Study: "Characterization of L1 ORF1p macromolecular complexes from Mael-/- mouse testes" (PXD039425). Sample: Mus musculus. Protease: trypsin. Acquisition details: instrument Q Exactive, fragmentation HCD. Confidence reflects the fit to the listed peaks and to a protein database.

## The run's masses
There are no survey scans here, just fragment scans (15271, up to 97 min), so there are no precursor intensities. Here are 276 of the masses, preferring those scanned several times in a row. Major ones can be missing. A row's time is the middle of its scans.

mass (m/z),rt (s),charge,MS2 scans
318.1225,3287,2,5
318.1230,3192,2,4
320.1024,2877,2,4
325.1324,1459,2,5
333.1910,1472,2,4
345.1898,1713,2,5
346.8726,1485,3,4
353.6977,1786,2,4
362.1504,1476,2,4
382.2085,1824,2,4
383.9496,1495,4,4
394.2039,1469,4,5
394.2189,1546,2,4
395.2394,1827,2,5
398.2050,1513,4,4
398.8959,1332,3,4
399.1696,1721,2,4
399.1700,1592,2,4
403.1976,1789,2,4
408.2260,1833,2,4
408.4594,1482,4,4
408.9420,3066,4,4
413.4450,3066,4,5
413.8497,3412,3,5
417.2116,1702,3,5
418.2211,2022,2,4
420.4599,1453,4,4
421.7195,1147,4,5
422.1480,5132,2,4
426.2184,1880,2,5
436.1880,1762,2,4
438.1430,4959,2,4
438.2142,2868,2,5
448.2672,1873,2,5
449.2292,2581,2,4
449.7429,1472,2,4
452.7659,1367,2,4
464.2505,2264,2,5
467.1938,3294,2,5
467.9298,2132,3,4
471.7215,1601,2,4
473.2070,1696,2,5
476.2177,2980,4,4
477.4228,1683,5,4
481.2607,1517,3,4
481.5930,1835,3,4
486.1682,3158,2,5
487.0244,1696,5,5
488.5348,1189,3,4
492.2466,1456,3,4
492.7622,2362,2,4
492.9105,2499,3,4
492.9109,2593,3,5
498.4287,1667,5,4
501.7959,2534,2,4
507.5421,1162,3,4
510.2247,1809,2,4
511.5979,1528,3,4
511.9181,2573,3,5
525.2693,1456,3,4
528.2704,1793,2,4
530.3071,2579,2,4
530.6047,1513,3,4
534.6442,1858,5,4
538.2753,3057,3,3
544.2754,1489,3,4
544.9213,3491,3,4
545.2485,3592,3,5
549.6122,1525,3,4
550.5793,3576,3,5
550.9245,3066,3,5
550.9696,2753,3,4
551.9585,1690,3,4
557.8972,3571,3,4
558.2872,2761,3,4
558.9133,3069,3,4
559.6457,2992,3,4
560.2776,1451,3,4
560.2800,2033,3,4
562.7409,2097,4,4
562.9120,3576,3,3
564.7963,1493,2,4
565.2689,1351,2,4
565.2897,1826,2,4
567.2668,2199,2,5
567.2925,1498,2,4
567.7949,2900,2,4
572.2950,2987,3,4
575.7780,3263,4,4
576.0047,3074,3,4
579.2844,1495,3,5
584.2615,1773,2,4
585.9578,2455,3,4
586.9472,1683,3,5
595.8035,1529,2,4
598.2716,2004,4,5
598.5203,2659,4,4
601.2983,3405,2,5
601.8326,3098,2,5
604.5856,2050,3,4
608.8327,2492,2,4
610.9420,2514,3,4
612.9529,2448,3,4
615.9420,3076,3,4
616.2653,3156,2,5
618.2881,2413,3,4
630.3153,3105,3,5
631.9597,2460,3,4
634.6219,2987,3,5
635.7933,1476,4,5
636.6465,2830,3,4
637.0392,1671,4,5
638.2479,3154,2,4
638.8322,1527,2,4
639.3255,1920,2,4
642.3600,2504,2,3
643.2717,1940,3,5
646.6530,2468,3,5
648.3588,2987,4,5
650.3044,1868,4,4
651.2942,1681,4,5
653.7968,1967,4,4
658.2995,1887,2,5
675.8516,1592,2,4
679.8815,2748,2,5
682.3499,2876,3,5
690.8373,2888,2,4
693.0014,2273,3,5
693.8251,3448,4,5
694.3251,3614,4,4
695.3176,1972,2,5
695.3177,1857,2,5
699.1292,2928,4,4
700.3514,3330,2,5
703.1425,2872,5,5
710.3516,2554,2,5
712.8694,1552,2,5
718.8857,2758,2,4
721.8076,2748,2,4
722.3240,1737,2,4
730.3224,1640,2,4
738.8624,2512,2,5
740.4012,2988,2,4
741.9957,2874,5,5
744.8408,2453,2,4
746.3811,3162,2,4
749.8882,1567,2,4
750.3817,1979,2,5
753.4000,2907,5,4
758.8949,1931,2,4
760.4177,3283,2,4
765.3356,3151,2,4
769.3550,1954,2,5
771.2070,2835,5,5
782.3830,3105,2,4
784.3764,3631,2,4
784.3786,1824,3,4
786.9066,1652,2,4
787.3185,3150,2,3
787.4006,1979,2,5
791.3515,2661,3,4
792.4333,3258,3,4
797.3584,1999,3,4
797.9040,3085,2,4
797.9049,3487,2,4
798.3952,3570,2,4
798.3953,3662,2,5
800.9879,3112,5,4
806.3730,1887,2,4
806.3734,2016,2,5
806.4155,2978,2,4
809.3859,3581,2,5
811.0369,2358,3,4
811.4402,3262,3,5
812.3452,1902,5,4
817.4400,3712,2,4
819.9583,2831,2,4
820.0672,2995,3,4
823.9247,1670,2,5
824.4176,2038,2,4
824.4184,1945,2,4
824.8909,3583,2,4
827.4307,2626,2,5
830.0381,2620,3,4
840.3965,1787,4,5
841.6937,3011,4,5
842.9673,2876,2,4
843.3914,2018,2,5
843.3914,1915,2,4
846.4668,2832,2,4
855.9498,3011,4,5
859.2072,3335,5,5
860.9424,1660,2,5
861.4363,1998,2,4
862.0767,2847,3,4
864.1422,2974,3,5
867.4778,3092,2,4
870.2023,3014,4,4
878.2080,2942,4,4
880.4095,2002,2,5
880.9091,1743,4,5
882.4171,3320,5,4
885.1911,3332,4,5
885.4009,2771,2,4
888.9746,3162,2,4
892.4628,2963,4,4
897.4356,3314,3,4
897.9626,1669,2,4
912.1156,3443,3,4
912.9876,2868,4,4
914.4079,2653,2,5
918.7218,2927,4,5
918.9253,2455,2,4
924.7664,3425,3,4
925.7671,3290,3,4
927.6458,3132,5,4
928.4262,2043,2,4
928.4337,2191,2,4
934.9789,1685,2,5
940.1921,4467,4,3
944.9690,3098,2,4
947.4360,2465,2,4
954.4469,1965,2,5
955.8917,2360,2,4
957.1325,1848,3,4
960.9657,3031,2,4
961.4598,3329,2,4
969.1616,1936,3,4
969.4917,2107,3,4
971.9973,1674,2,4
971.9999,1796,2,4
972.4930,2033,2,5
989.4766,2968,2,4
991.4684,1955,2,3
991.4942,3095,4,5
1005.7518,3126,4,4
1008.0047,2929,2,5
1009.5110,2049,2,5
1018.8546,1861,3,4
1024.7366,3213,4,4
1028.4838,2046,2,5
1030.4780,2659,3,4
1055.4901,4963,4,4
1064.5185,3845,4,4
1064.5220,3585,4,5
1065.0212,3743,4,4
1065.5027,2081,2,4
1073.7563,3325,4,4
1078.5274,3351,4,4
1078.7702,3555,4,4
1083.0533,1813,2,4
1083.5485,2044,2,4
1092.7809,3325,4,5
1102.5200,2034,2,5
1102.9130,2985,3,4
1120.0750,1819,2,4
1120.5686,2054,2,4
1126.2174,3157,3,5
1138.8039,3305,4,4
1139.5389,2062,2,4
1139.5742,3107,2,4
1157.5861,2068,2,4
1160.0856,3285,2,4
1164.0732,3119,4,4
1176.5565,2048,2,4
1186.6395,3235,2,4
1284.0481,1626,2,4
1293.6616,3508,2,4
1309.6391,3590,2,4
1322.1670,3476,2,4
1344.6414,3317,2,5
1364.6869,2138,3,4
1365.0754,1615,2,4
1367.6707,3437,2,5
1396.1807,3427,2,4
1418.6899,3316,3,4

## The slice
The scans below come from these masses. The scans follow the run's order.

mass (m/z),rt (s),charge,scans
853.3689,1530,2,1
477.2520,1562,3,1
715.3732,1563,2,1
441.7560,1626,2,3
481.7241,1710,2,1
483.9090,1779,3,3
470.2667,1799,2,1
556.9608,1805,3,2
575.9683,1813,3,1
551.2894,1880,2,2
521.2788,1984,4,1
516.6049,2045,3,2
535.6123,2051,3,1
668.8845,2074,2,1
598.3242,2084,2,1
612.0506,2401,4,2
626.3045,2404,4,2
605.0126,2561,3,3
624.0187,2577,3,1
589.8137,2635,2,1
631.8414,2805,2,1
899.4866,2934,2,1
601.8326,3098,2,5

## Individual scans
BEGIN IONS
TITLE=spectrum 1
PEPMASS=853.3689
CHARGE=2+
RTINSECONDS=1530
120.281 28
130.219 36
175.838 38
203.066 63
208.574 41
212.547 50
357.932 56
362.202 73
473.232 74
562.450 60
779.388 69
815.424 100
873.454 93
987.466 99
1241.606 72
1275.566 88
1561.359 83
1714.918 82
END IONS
Match: SDVEC[Carbamidomethyl]ENGPQVESQK
Confidence: highly likely, 90%
Fragment ions:
- b2, 203.066
- y3, 362.202
- y4-H2O, 473.232
- y7, 815.424
- y11, 1275.566

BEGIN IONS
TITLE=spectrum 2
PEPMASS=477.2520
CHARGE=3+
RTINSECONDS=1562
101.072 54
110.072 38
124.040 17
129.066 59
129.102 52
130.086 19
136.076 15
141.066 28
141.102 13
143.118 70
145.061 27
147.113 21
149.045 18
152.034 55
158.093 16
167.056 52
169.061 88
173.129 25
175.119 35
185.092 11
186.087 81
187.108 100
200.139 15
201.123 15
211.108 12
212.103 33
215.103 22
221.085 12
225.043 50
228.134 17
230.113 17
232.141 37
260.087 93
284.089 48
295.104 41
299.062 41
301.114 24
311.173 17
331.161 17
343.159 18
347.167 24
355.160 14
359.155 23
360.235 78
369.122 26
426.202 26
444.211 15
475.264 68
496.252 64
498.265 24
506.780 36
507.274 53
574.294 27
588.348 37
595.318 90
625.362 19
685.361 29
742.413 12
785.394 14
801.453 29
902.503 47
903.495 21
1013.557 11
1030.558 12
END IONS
Match: GQDVQTVNIDGRK
Confidence: almost certain, 99%
Fragment ions:
- immonium Q, 101.072
- y1-H2O, 129.102
- y1-NH3, 130.086
- y1, 147.113
- a2, 158.093
- b2-NH3, 169.061
- b2, 186.087
- b3-NH3, 284.089
- b3, 301.114
- internal QDV, 343.159
- y3, 360.235
- internal DVQT, 444.211
- y4, 475.264
- y9-H2O++, 506.780
- y9-NH3++, 507.274
- y5, 588.348
- y6-NH3, 685.361
- y7, 801.453
- y8, 902.503
- y9, 1030.558

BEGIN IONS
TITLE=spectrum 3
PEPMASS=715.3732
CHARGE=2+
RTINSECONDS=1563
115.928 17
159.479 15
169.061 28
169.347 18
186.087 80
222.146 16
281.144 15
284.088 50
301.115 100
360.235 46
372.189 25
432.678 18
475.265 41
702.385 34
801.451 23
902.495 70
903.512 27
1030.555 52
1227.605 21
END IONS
The same neutral mass as scan 2, in a different charge state and at about the same time. The peaks in common include that scan's b2, b3, y3, y4, y7, y8 and y9.
Match: GQDVQTVNIDGRK
Confidence: almost certain, 99%
Fragment ions:
- b2-NH3, 169.061
- b2, 186.087
- b3-NH3, 284.088
- b3, 301.115
- y3, 360.235
- y4, 475.265
- y6, 702.385
- y7, 801.451
- y8, 902.495
- y9, 1030.555

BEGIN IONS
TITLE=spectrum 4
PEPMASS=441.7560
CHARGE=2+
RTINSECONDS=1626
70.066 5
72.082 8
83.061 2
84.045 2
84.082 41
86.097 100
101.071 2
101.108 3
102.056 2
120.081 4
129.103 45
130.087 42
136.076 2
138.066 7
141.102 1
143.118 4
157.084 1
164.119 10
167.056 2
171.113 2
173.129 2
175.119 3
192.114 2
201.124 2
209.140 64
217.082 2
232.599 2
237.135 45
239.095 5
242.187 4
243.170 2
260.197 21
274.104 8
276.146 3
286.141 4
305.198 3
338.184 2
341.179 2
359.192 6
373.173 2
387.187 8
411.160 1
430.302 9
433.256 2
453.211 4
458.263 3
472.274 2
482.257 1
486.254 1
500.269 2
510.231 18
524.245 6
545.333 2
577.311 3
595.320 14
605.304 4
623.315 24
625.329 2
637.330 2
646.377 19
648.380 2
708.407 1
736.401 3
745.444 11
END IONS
Match: HVTDGLLK
Confidence: almost certain, 99%
Fragment ions:
- immonium V, 72.082
- immonium K-NH3, 84.082
- immonium L/I, 86.097
- immonium K, 101.108
- y1-H2O, 129.103
- y1-NH3, 130.087
- internal GL-CO, 143.118
- internal GL, 171.113
- internal VT-CO, 173.129
- internal VT, 201.124
- a2, 209.140
- internal TD, 217.082
- b2, 237.135
- y2-H2O, 242.187
- y2-NH3, 243.170
- y2, 260.197
- internal TDG, 274.104
- internal DGL, 286.141
- b3, 338.184
- internal VTDG, 373.173
- internal TDGL, 387.187
- y4, 430.302
- b4, 453.211
- b5, 510.231
- y5, 545.333
- a6, 595.320
- b6-H2O, 605.304
- b6, 623.315
- y6, 646.377
- a7, 708.407
- b7, 736.401
- y7, 745.444

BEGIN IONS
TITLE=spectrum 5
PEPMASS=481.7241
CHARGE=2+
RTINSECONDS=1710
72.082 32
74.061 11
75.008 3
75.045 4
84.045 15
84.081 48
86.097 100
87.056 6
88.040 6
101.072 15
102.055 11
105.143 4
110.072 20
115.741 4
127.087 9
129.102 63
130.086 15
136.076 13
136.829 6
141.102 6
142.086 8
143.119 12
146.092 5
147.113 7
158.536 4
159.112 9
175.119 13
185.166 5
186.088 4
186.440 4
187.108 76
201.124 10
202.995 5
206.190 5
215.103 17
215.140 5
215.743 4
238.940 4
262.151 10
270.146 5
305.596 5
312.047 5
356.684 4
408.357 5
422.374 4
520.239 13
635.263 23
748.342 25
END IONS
Match: DVLDEESR
Confidence: almost certain, 98%
Fragment ions:
- immonium V, 72.082
- immonium E-H2O, 84.045
- immonium L/I, 86.097
- a1, 88.040
- immonium E, 102.055
- y1, 175.119
- a2, 187.108
- b2, 215.103
- y2, 262.151
- y4, 520.239
- y5, 635.263
- y6, 748.342

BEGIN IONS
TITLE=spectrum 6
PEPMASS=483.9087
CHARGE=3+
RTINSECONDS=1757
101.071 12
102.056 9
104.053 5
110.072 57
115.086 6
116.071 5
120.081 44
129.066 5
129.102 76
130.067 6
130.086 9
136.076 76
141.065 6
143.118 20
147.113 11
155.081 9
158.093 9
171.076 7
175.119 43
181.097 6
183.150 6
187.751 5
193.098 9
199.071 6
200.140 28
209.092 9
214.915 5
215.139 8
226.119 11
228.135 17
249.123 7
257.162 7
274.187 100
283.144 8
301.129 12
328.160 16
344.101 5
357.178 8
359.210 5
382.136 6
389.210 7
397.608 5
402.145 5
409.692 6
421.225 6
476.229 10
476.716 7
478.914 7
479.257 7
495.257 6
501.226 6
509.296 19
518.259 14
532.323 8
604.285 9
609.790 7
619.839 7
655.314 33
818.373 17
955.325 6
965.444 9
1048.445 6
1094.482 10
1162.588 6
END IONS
Match: KNLEFYHEDVR
Confidence: almost certain, 99%
Fragment ions:
- immonium E, 102.056
- immonium H, 110.072
- immonium F, 120.081
- immonium Y, 136.076
- y1-NH3, 158.093
- y1, 175.119
- internal NL-CO, 200.140
- b2-NH3, 226.119
- internal NL, 228.135
- y2-NH3, 257.162
- y2, 274.187
- internal YH, 301.129
- y5++, 328.160
- internal NLE, 357.178
- internal HED, 382.136
- y3, 389.210
- y6++, 409.692
- y4-NH3, 501.226
- y4, 518.259
- y9++, 604.285
- y5, 655.314
- y6, 818.373
- y7, 965.444
- y8, 1094.482

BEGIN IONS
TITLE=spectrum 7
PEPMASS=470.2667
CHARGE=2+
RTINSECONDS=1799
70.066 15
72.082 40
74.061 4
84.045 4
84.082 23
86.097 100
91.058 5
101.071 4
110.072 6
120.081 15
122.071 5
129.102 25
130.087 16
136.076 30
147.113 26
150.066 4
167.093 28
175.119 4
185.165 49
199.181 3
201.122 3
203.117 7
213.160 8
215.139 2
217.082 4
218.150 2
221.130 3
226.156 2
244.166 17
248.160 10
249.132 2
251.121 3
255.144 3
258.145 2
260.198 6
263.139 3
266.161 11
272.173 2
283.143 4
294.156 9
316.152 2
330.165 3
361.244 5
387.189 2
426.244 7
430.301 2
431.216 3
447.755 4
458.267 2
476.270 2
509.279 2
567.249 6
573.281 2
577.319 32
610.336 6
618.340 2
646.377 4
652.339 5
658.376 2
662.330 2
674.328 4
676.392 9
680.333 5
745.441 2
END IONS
Against scan 4, the neutral mass is about 57.02 Da heavier. The peaks in common include scan 4's y2, y4, y6 and y7. Moved by the same mass: that scan's b2 to 294.156, b5 to 567.249, b6 to 680.333.
Match: [Carbamidomethyl]-HVTDGLLK
Confidence: more likely than not, 75%
Other candidates: H[Carbamidomethyl]VTDGLLK - less likely, 15%
Fragment ions (best match):
- immonium V, 72.082
- immonium T, 74.061
- immonium K-NH3, 84.082
- immonium L/I, 86.097
- immonium H, 110.072
- y1-H2O, 129.102
- y1-NH3, 130.087
- y1, 147.113
- a1, 167.093
- internal VT, 201.122
- internal TD, 217.082
- y2, 260.198
- a2, 266.161
- b2, 294.156
- internal VTD, 316.152
- internal TDGL, 387.189
- y4, 430.301
- b5, 567.249
- y6, 646.377
- a6, 652.339
- b6-H2O, 662.330
- b6, 680.333
- y7, 745.441

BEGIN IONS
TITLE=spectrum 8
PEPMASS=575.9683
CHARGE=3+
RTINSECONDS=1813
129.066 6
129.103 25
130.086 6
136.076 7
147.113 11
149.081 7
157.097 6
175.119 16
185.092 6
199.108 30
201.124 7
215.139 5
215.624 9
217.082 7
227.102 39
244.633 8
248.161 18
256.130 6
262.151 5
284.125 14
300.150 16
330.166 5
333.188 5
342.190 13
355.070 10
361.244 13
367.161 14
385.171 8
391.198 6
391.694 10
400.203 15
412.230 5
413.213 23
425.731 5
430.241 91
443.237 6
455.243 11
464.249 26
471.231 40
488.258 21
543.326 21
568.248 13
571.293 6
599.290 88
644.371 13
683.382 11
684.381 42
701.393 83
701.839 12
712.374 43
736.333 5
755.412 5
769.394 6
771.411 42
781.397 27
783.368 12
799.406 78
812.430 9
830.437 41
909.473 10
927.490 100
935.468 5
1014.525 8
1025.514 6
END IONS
Match: [Carbamidomethyl]-RQEQLSPEGTLPASR
Confidence: more likely than not, 75%
Fragment ions:
- internal SP-CO, 157.097
- y1, 175.119
- internal SP, 185.092
- internal PE-CO, 199.108
- internal LS, 201.124
- internal TL, 215.139
- y4++, 215.624
- internal PE, 227.102
- internal PAS, 256.130
- y2, 262.151
- internal PEG, 284.125
- b4++, 300.150
- y3, 333.188
- b2, 342.190
- internal PEGT, 385.171
- b6-H2O++, 391.198
- b6-NH3++, 391.694
- b6++, 400.203
- y4-H2O, 412.230
- y4-NH3, 413.213
- y4, 430.241
- a3, 443.237
- y9-H2O++, 455.243
- y9++, 464.249
- b3, 471.231
- y5, 543.326
- a4, 571.293
- b4, 599.290
- y6, 644.371
- y7-H2O, 683.382
- a5, 684.381
- y7, 701.393
- b5, 712.374
- a6, 771.411
- b6-H2O, 781.397
- b6, 799.406
- y8-H2O, 812.430
- y8, 830.437
- y9-H2O, 909.473
- y9, 927.490
- y10, 1014.525

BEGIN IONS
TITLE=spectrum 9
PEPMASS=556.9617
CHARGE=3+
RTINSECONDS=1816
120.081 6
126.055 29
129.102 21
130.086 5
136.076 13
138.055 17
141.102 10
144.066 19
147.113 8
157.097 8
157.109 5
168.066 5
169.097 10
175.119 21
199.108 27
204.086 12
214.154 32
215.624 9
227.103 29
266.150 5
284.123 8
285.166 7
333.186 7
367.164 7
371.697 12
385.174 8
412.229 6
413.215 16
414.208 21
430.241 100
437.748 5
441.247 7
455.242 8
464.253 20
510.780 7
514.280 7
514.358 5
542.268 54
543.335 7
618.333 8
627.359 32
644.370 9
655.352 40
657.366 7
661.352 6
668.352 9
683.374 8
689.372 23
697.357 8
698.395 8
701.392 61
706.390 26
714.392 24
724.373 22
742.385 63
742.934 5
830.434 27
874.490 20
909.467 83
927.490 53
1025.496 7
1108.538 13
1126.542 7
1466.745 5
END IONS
Match: RQEQLSPEGTLPASR
Confidence: almost certain, 99%
Fragment ions:
- internal PA-CO, 141.102
- y1-H2O, 157.109
- internal PA, 169.097
- y1, 175.119
- internal PE-CO, 199.108
- y4++, 215.624
- internal PE, 227.103
- internal PEG, 284.123
- b2, 285.166
- y3, 333.186
- b6++, 371.697
- internal PEGT, 385.174
- y4-H2O, 412.229
- y4-NH3, 413.215
- b3, 414.208
- y4, 430.241
- y9-H2O++, 455.242
- y9++, 464.253
- b4, 542.268
- a5, 627.359
- y6, 644.370
- b5, 655.352
- y7-H2O, 683.374
- y7, 701.392
- a6, 714.392
- b6-H2O, 724.373
- b6, 742.385
- y8, 830.434
- y9-H2O, 909.467
- y9, 927.490
- b9, 1025.496
- b10-H2O, 1108.538
- b10, 1126.542

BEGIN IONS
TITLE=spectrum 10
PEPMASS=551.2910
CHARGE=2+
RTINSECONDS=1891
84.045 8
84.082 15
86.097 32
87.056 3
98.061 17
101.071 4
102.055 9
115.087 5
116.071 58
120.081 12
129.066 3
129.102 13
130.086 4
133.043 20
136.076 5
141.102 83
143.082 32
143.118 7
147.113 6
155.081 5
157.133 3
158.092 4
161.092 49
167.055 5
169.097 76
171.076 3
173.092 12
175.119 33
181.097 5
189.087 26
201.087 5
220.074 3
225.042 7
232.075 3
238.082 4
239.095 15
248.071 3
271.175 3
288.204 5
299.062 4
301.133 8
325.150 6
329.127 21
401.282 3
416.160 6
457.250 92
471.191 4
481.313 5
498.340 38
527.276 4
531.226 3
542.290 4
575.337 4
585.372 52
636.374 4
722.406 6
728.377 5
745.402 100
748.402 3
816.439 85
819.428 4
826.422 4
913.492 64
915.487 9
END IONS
Match: STPAC[Carbamidomethyl]SPILR
Confidence: almost certain, 99%
Fragment ions:
- immonium L/I, 86.097
- immonium C(cam), 133.043
- internal PA-CO, 141.102
- y1-NH3, 158.092
- a2, 161.092
- internal PA, 169.097
- b2-H2O, 171.076
- y1, 175.119
- b2, 189.087
- internal C[Carbamidomethyl]S-CO, 220.074
- internal AC[Carbamidomethyl], 232.075
- internal C[Carbamidomethyl]S, 248.071
- y2-NH3, 271.175
- y2, 288.204
- internal PAC[Carbamidomethyl], 329.127
- internal PAC[Carbamidomethyl]S, 416.160
- y8++, 457.250
- y4-NH3, 481.313
- y4, 498.340
- precursor-H2O++, 542.290
- y5, 585.372
- y6-NH3, 728.377
- y6, 745.402
- y7, 816.439
- y8, 913.492

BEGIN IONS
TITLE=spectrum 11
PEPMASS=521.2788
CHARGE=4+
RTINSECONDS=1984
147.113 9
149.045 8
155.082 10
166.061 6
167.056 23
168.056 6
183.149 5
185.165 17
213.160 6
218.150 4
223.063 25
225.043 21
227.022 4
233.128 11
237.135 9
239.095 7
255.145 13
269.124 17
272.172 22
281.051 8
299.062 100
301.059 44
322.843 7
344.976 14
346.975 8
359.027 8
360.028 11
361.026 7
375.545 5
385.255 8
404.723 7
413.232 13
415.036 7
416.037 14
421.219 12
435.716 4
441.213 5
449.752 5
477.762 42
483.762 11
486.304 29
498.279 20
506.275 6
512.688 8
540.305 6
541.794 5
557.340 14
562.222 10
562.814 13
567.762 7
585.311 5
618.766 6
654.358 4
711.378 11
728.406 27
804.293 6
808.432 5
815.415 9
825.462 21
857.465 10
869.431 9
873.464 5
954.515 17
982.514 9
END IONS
Match: unknown

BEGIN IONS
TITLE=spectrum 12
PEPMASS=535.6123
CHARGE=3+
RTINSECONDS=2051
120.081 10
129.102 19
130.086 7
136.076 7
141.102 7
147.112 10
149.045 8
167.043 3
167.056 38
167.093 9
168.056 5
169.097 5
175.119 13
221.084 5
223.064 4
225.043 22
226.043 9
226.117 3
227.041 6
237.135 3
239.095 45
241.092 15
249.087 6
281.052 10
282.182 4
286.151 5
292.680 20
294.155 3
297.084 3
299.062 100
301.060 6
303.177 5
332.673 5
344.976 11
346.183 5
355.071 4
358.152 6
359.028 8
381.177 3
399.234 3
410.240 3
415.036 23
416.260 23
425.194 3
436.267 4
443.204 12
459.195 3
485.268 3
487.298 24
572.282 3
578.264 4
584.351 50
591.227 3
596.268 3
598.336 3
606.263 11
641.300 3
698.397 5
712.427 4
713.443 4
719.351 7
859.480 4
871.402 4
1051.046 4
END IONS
Match: [Carbamidomethyl]-FTHYLSTNPALQR
Confidence: about even, 60%
Other candidates: FTH[Carbamidomethyl]YLSTNPALQR - less likely, 15%
Fragment ions (best match):
- immonium F, 120.081
- immonium Y, 136.076
- y1, 175.119
- internal PAL, 282.182
- y2-NH3, 286.151
- y5++, 292.680
- y2, 303.177
- y3-NH3, 399.234
- internal PALQ, 410.240
- y3, 416.260
- b3-H2O, 425.194
- b3, 443.204
- y4, 487.298
- y5, 584.351
- b4, 606.263
- y6, 698.397
- b5, 719.351

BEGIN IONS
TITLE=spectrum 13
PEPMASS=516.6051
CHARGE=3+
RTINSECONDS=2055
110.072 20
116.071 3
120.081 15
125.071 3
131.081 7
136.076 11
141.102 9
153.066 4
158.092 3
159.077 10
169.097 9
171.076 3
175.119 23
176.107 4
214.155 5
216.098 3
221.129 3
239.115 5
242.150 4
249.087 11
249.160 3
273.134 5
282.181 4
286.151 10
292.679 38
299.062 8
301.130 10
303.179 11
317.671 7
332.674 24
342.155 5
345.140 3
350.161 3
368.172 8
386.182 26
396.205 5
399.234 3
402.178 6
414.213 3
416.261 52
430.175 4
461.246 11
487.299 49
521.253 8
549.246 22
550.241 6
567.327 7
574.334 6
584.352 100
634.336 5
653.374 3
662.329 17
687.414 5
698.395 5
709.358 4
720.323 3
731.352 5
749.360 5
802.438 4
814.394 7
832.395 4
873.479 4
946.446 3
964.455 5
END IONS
Match: FTHYLSTNPALQR
Confidence: almost certain, 99%
Fragment ions:
- immonium H, 110.072
- immonium F, 120.081
- immonium Y, 136.076
- internal PA-CO, 141.102
- y1-NH3, 158.092
- internal PA, 169.097
- y1, 175.119
- internal LQ-CO, 214.155
- internal TN, 216.098
- a2, 221.129
- internal TH, 239.115
- internal LQ, 242.150
- internal HY-CO, 273.134
- internal PAL, 282.181
- y2-NH3, 286.151
- y5++, 292.679
- internal HY, 301.130
- y2, 303.179
- b3-H2O, 368.172
- b3, 386.182
- y3-NH3, 399.234
- internal THY, 402.178
- internal HYL, 414.213
- y3, 416.261
- y4, 487.299
- a4, 521.253
- b4, 549.246
- y5-NH3, 567.327
- y5, 584.352
- a5, 634.336
- b5, 662.329
- y6, 698.395
- b6-H2O, 731.352
- b6, 749.360
- b7-H2O, 832.395
- b8-H2O, 946.446
- b8, 964.455

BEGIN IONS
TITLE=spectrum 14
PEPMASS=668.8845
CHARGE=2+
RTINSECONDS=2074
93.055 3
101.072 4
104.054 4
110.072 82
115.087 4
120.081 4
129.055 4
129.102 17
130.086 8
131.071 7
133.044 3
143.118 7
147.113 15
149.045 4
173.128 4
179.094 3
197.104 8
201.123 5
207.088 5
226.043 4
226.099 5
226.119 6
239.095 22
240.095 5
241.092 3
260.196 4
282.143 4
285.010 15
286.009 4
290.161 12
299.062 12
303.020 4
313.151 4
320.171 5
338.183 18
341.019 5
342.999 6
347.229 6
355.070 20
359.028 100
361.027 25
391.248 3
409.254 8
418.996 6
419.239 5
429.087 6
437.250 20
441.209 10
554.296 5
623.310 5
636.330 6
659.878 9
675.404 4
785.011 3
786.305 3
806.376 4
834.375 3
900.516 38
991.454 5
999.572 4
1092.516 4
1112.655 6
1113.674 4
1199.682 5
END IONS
Match: HSLVPQSQISLK
Confidence: almost certain, 99%
Fragment ions:
- immonium Q, 101.072
- immonium H, 110.072
- y1-H2O, 129.102
- y1-NH3, 130.086
- y1, 147.113
- a2, 197.104
- b2-H2O, 207.088
- y2, 260.196
- internal PQS, 313.151
- b3-H2O, 320.171
- b3, 338.183
- y3, 347.229
- a4, 409.254
- b4-H2O, 419.239
- b4, 437.250
- internal PQSQ, 441.209
- internal PQSQI, 554.296
- precursor-H2O++, 659.878
- y6, 675.404
- y8, 900.516
- y9, 999.572
- y10, 1112.655
- y11, 1199.682

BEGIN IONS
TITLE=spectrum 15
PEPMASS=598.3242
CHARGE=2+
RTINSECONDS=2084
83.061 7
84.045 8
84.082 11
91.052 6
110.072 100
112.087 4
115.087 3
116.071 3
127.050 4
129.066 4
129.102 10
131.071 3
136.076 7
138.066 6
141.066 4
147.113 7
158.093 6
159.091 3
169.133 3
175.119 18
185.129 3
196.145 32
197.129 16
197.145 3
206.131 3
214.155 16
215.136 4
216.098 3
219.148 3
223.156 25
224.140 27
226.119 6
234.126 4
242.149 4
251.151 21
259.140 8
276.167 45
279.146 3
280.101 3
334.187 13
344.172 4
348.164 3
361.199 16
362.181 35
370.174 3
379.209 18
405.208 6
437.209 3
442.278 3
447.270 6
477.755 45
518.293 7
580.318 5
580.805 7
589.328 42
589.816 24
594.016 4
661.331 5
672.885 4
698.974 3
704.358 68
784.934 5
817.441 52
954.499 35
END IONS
Match: QLHIDALETR
Confidence: almost certain, 99%
Fragment ions:
- immonium E-H2O, 84.045
- immonium H, 110.072
- immonium R-NH3, 112.087
- y1-NH3, 158.093
- y1, 175.119
- internal AL, 185.129
- a2, 214.155
- internal LH-CO, 223.156
- b2-H2O, 224.140
- b2, 242.149
- internal LH, 251.151
- y2-NH3, 259.140
- y2, 276.167
- y6-NH3++, 344.172
- b3-H2O, 361.199
- b3-NH3, 362.181
- b3, 379.209
- y3, 405.208
- y8++, 477.755
- y4, 518.293
- y5, 589.328
- precursor-NH3++, 589.816
- b6-NH3, 661.331
- y6, 704.358
- y7, 817.441
- y8, 954.499

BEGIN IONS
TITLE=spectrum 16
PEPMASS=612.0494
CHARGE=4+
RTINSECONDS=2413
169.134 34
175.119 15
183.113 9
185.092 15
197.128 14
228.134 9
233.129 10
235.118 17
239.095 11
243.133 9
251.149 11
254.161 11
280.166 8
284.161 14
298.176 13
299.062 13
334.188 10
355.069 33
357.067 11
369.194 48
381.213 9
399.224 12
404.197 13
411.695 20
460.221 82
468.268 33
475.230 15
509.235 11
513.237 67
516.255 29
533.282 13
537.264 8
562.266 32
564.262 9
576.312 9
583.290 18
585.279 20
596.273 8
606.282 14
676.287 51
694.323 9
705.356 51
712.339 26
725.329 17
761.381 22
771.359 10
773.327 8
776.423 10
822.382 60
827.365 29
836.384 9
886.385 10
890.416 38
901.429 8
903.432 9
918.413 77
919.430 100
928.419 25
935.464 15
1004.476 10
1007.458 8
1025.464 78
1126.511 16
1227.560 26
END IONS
Match: VPHLEEVMSPVTTPTDEDVGHR
Confidence: almost certain, 99%
Fragment ions:
- a2, 169.134
- y1, 175.119
- b2, 197.128
- internal PVT-H2O, 280.166
- internal SPV, 284.161
- internal PVT, 298.176
- b3, 334.188
- internal PVTT, 399.224
- y4, 468.268
- y13+++, 475.230
- internal HLEE, 509.235
- y9++, 513.237
- b5, 576.312
- y5, 583.290
- y6-H2O, 694.323
- b6, 705.356
- y6, 712.339
- y7, 827.365
- y8, 928.419
- b8, 935.464
- y9-H2O, 1007.458
- y9, 1025.464
- y10, 1126.511
- y11, 1227.560

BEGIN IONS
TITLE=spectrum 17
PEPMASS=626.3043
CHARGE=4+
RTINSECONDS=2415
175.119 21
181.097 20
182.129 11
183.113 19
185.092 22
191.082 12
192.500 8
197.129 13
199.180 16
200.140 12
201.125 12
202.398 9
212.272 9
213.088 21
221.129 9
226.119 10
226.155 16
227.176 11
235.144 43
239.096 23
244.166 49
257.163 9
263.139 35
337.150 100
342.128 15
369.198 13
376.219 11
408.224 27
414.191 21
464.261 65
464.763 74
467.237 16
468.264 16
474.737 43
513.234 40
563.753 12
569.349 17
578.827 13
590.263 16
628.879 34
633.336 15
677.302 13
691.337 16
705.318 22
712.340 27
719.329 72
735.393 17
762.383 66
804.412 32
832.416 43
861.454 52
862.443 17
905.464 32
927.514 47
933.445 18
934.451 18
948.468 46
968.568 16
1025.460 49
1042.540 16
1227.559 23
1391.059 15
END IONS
Match: VPH[Carbamidomethyl]LEEVMSPVTTPTDEDVGHR
Confidence: about even, 40%
Other candidates: [Carbamidomethyl]-VPHLEEVMSPVTTPTDEDVGHR - less likely, 15%; VPHLE[Carbamidomethyl]EVMSPVTTPTDEDVGHR - less likely, 15%
Fragment ions (best match):
- y1, 175.119
- b2, 197.129
- y3, 369.198
- y7++, 414.191
- y4, 468.264
- y9++, 513.234
- y10++, 563.753
- b5, 633.336
- y6, 712.340
- b6, 762.383
- b7, 861.454
- y9, 1025.460
- y11, 1227.559

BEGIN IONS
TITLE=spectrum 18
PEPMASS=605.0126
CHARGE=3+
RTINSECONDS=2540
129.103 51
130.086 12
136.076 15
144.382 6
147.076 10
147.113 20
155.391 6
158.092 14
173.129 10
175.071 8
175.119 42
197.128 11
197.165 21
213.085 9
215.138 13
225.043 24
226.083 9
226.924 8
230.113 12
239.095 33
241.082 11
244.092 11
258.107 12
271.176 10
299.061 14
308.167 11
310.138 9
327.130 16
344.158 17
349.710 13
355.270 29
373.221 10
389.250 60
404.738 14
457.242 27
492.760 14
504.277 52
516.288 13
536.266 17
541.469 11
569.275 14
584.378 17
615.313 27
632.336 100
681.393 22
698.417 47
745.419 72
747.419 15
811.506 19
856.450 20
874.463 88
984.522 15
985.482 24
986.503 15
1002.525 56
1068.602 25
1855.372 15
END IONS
Match: KILTQNIQEIQDTIR
Confidence: almost certain, 99%
Fragment ions:
- y1-NH3, 158.092
- y1, 175.119
- internal LT-H2O, 197.128
- internal LT, 215.138
- internal TQ, 230.113
- internal QD, 244.092
- internal QE, 258.107
- y2-NH3, 271.176
- internal TQN, 344.158
- b6++, 349.710
- b3, 355.270
- y3, 389.250
- internal LTQN, 457.242
- y8-H2O++, 492.760
- y4, 504.277
- b5, 584.378
- y5-NH3, 615.313
- y5, 632.336
- b6-NH3, 681.393
- b6, 698.417
- y6, 745.419
- b7, 811.506
- y7-H2O, 856.450
- y7, 874.463
- y8-H2O, 984.522
- y8-NH3, 985.482
- y8, 1002.525
- b9, 1068.602

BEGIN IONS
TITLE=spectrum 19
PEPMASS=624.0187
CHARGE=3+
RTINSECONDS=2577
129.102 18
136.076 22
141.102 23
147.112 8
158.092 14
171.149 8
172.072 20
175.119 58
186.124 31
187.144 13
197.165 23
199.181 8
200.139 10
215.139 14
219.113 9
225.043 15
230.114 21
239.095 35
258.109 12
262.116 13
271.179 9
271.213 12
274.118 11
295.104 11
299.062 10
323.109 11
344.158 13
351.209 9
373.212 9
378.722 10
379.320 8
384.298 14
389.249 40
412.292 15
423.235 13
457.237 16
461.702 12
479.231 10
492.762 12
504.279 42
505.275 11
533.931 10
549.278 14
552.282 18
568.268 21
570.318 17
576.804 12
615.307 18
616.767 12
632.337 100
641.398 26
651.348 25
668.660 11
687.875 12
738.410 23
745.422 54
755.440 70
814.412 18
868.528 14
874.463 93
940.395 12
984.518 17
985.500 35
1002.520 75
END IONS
Against scan 18, this peptide measures about 57.02 Da heavier. The peaks in common include scan 18's y1, y3, y4, y5, y6, y7 and y8. Shifted by that mass: that scan's b3 to 412.292, b5 to 641.398, b6 to 755.440, b7 to 868.528.
Match: [Carbamidomethyl]-KILTQNIQEIQDTIR
Confidence: more likely than not, 65%
Other candidates: K[Carbamidomethyl]ILTQNIQEIQDTIR - less likely, 10%
Fragment ions (best match):
- b2-H2O++, 141.102
- y1-NH3, 158.092
- y1, 175.119
- b1, 186.124
- internal LT-CO, 187.144
- internal LT, 215.139
- internal TQ, 230.114
- internal QE, 258.109
- y2-NH3, 271.179
- a2, 271.213
- internal TQN, 344.158
- y6++, 373.212
- a3, 384.298
- y3, 389.249
- b3, 412.292
- internal LTQN, 457.237
- y8-H2O++, 492.762
- y4, 504.279
- y5-NH3, 615.307
- y5, 632.337
- b5, 641.398
- b6-NH3, 738.410
- y6, 745.422
- b6, 755.440
- b7, 868.528
- y7, 874.463
- y8-H2O, 984.518
- y8-NH3, 985.500
- y8, 1002.520

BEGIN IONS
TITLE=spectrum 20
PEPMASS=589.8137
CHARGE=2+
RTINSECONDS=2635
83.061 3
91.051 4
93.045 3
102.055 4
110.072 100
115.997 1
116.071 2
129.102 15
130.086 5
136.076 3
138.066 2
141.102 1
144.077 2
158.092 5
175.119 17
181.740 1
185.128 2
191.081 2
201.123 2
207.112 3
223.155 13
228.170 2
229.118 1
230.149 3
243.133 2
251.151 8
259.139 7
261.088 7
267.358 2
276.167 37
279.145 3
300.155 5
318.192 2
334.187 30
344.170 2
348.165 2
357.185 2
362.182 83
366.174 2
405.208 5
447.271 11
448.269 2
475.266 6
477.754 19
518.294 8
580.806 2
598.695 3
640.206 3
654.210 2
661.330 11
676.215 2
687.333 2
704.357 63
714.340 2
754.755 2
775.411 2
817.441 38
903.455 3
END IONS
Against scan 15, this peptide measures about 17.02 Da lighter. Recurring here: that scan's y1, y2, y3, y4, y6, y7 and y8++. Shifted by that mass: that scan's b3 to 362.182.
Match: [Gln->pyro-Glu]-QLHIDALETR
Confidence: almost certain, 99%
Fragment ions:
- immonium E, 102.055
- immonium H, 110.072
- y1-NH3, 158.092
- y1, 175.119
- internal AL, 185.128
- internal ID-CO, 201.123
- b2-H2O, 207.112
- internal LH-CO, 223.155
- internal ID, 229.118
- internal LE, 243.133
- internal LH, 251.151
- y2-NH3, 259.139
- y2, 276.167
- internal IDA, 300.155
- a3, 334.187
- b3-H2O, 344.170
- b3, 362.182
- internal HID, 366.174
- y3, 405.208
- a4, 447.271
- b4, 475.266
- y8++, 477.754
- y4, 518.294
- precursor-H2O++, 580.806
- b6, 661.330
- y6-NH3, 687.333
- y6, 704.357
- y7, 817.441
- b8, 903.455

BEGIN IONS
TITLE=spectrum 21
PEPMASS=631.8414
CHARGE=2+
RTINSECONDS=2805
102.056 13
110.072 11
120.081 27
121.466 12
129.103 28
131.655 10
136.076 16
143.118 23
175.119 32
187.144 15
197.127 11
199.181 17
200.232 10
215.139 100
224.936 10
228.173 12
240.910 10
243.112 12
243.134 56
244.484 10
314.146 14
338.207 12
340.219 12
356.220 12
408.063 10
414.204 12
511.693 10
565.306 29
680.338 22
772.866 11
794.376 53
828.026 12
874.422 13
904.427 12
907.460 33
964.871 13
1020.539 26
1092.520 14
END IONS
Match: ELLLNDNYLR
Confidence: almost certain, 99%
Fragment ions:
- a1, 102.056
- immonium Y, 136.076
- y1, 175.119
- a2, 215.139
- b2, 243.134
- b3-H2O, 338.207
- b3, 356.220
- y4, 565.306
- y5, 680.338
- y6, 794.376
- y7, 907.460
- y8, 1020.539

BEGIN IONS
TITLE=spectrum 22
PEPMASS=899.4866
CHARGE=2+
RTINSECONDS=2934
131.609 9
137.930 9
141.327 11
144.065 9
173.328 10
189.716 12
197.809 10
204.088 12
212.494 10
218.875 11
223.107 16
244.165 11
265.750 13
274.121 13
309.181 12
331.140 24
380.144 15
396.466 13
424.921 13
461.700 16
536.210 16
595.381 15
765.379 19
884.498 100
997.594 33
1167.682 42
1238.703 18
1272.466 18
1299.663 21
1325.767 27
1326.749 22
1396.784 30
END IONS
Match: SWGAASAGLLPNGQVLTR
Confidence: highly likely, 90%
Fragment ions:
- b2, 274.121
- b3, 331.140
- y8, 884.498
- y9, 997.594
- y11, 1167.682
- y12, 1238.703
- y13, 1325.767
- y14, 1396.784

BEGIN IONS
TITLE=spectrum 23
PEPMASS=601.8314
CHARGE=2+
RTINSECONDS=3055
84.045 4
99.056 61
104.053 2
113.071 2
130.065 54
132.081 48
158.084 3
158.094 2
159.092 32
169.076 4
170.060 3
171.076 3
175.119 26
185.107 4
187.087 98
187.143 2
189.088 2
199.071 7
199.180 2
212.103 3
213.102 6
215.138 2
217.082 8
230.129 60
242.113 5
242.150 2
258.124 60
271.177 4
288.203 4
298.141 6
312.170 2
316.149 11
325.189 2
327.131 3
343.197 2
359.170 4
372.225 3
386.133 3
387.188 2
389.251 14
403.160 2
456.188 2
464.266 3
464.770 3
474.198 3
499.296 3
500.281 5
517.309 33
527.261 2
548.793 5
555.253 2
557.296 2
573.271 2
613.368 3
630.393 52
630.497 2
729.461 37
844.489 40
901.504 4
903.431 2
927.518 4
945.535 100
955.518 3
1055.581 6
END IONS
Match: AWTDVIQTLR
Confidence: almost certain, 99%
Fragment ions:
- immonium Q-NH3, 84.045
- y1-NH3, 158.094
- immonium W, 159.092
- y1, 175.119
- internal TL-CO, 187.143
- internal TD-CO, 189.088
- internal TD-H2O, 199.071
- internal TL, 215.138
- internal TD, 217.082
- a2, 230.129
- internal IQ, 242.150
- b2, 258.124
- y2-NH3, 271.177
- y2, 288.203
- internal TDV-H2O, 298.141
- internal TDV, 316.149
- internal IQT-H2O, 325.189
- internal IQT, 343.197
- b3, 359.170
- y3-NH3, 372.225
- y3, 389.251
- internal WTD, 403.160
- b4-H2O, 456.188
- y8-H2O++, 464.266
- b4, 474.198
- y4-H2O, 499.296
- y4-NH3, 500.281
- y4, 517.309
- b5-H2O, 555.253
- b5, 573.271
- y5-NH3, 613.368
- y5, 630.393
- y6, 729.461
- y7, 844.489
- y8-H2O, 927.518
- y8, 945.535

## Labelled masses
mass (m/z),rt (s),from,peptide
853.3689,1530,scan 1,SDVEC[Carbamidomethyl]ENGPQVESQK
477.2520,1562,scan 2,GQDVQTVNIDGRK
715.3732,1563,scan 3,GQDVQTVNIDGRK
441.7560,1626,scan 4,HVTDGLLK
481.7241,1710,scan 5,DVLDEESR
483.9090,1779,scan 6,KNLEFYHEDVR
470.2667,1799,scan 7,[Carbamidomethyl]-HVTDGLLK (site uncertain)
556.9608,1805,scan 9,RQEQLSPEGTLPASR
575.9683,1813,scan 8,[Carbamidomethyl]-RQEQLSPEGTLPASR (uncertain)
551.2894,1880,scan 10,STPAC[Carbamidomethyl]SPILR
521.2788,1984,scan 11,unknown
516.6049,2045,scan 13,FTHYLSTNPALQR
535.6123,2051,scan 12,[Carbamidomethyl]-FTHYLSTNPALQR (uncertain)
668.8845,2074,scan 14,HSLVPQSQISLK
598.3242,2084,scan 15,QLHIDALETR
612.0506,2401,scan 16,VPHLEEVMSPVTTPTDEDVGHR
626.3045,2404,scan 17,VPH[Carbamidomethyl]LEEVMSPVTTPTDEDVGHR (only a guess)
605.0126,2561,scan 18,KILTQNIQEIQDTIR
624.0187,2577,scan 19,[Carbamidomethyl]-KILTQNIQEIQDTIR (uncertain)
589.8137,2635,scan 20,[Gln->pyro-Glu]-QLHIDALETR
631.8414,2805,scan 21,ELLLNDNYLR
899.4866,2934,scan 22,SWGAASAGLLPNGQVLTR
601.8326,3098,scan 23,AWTDVIQTLR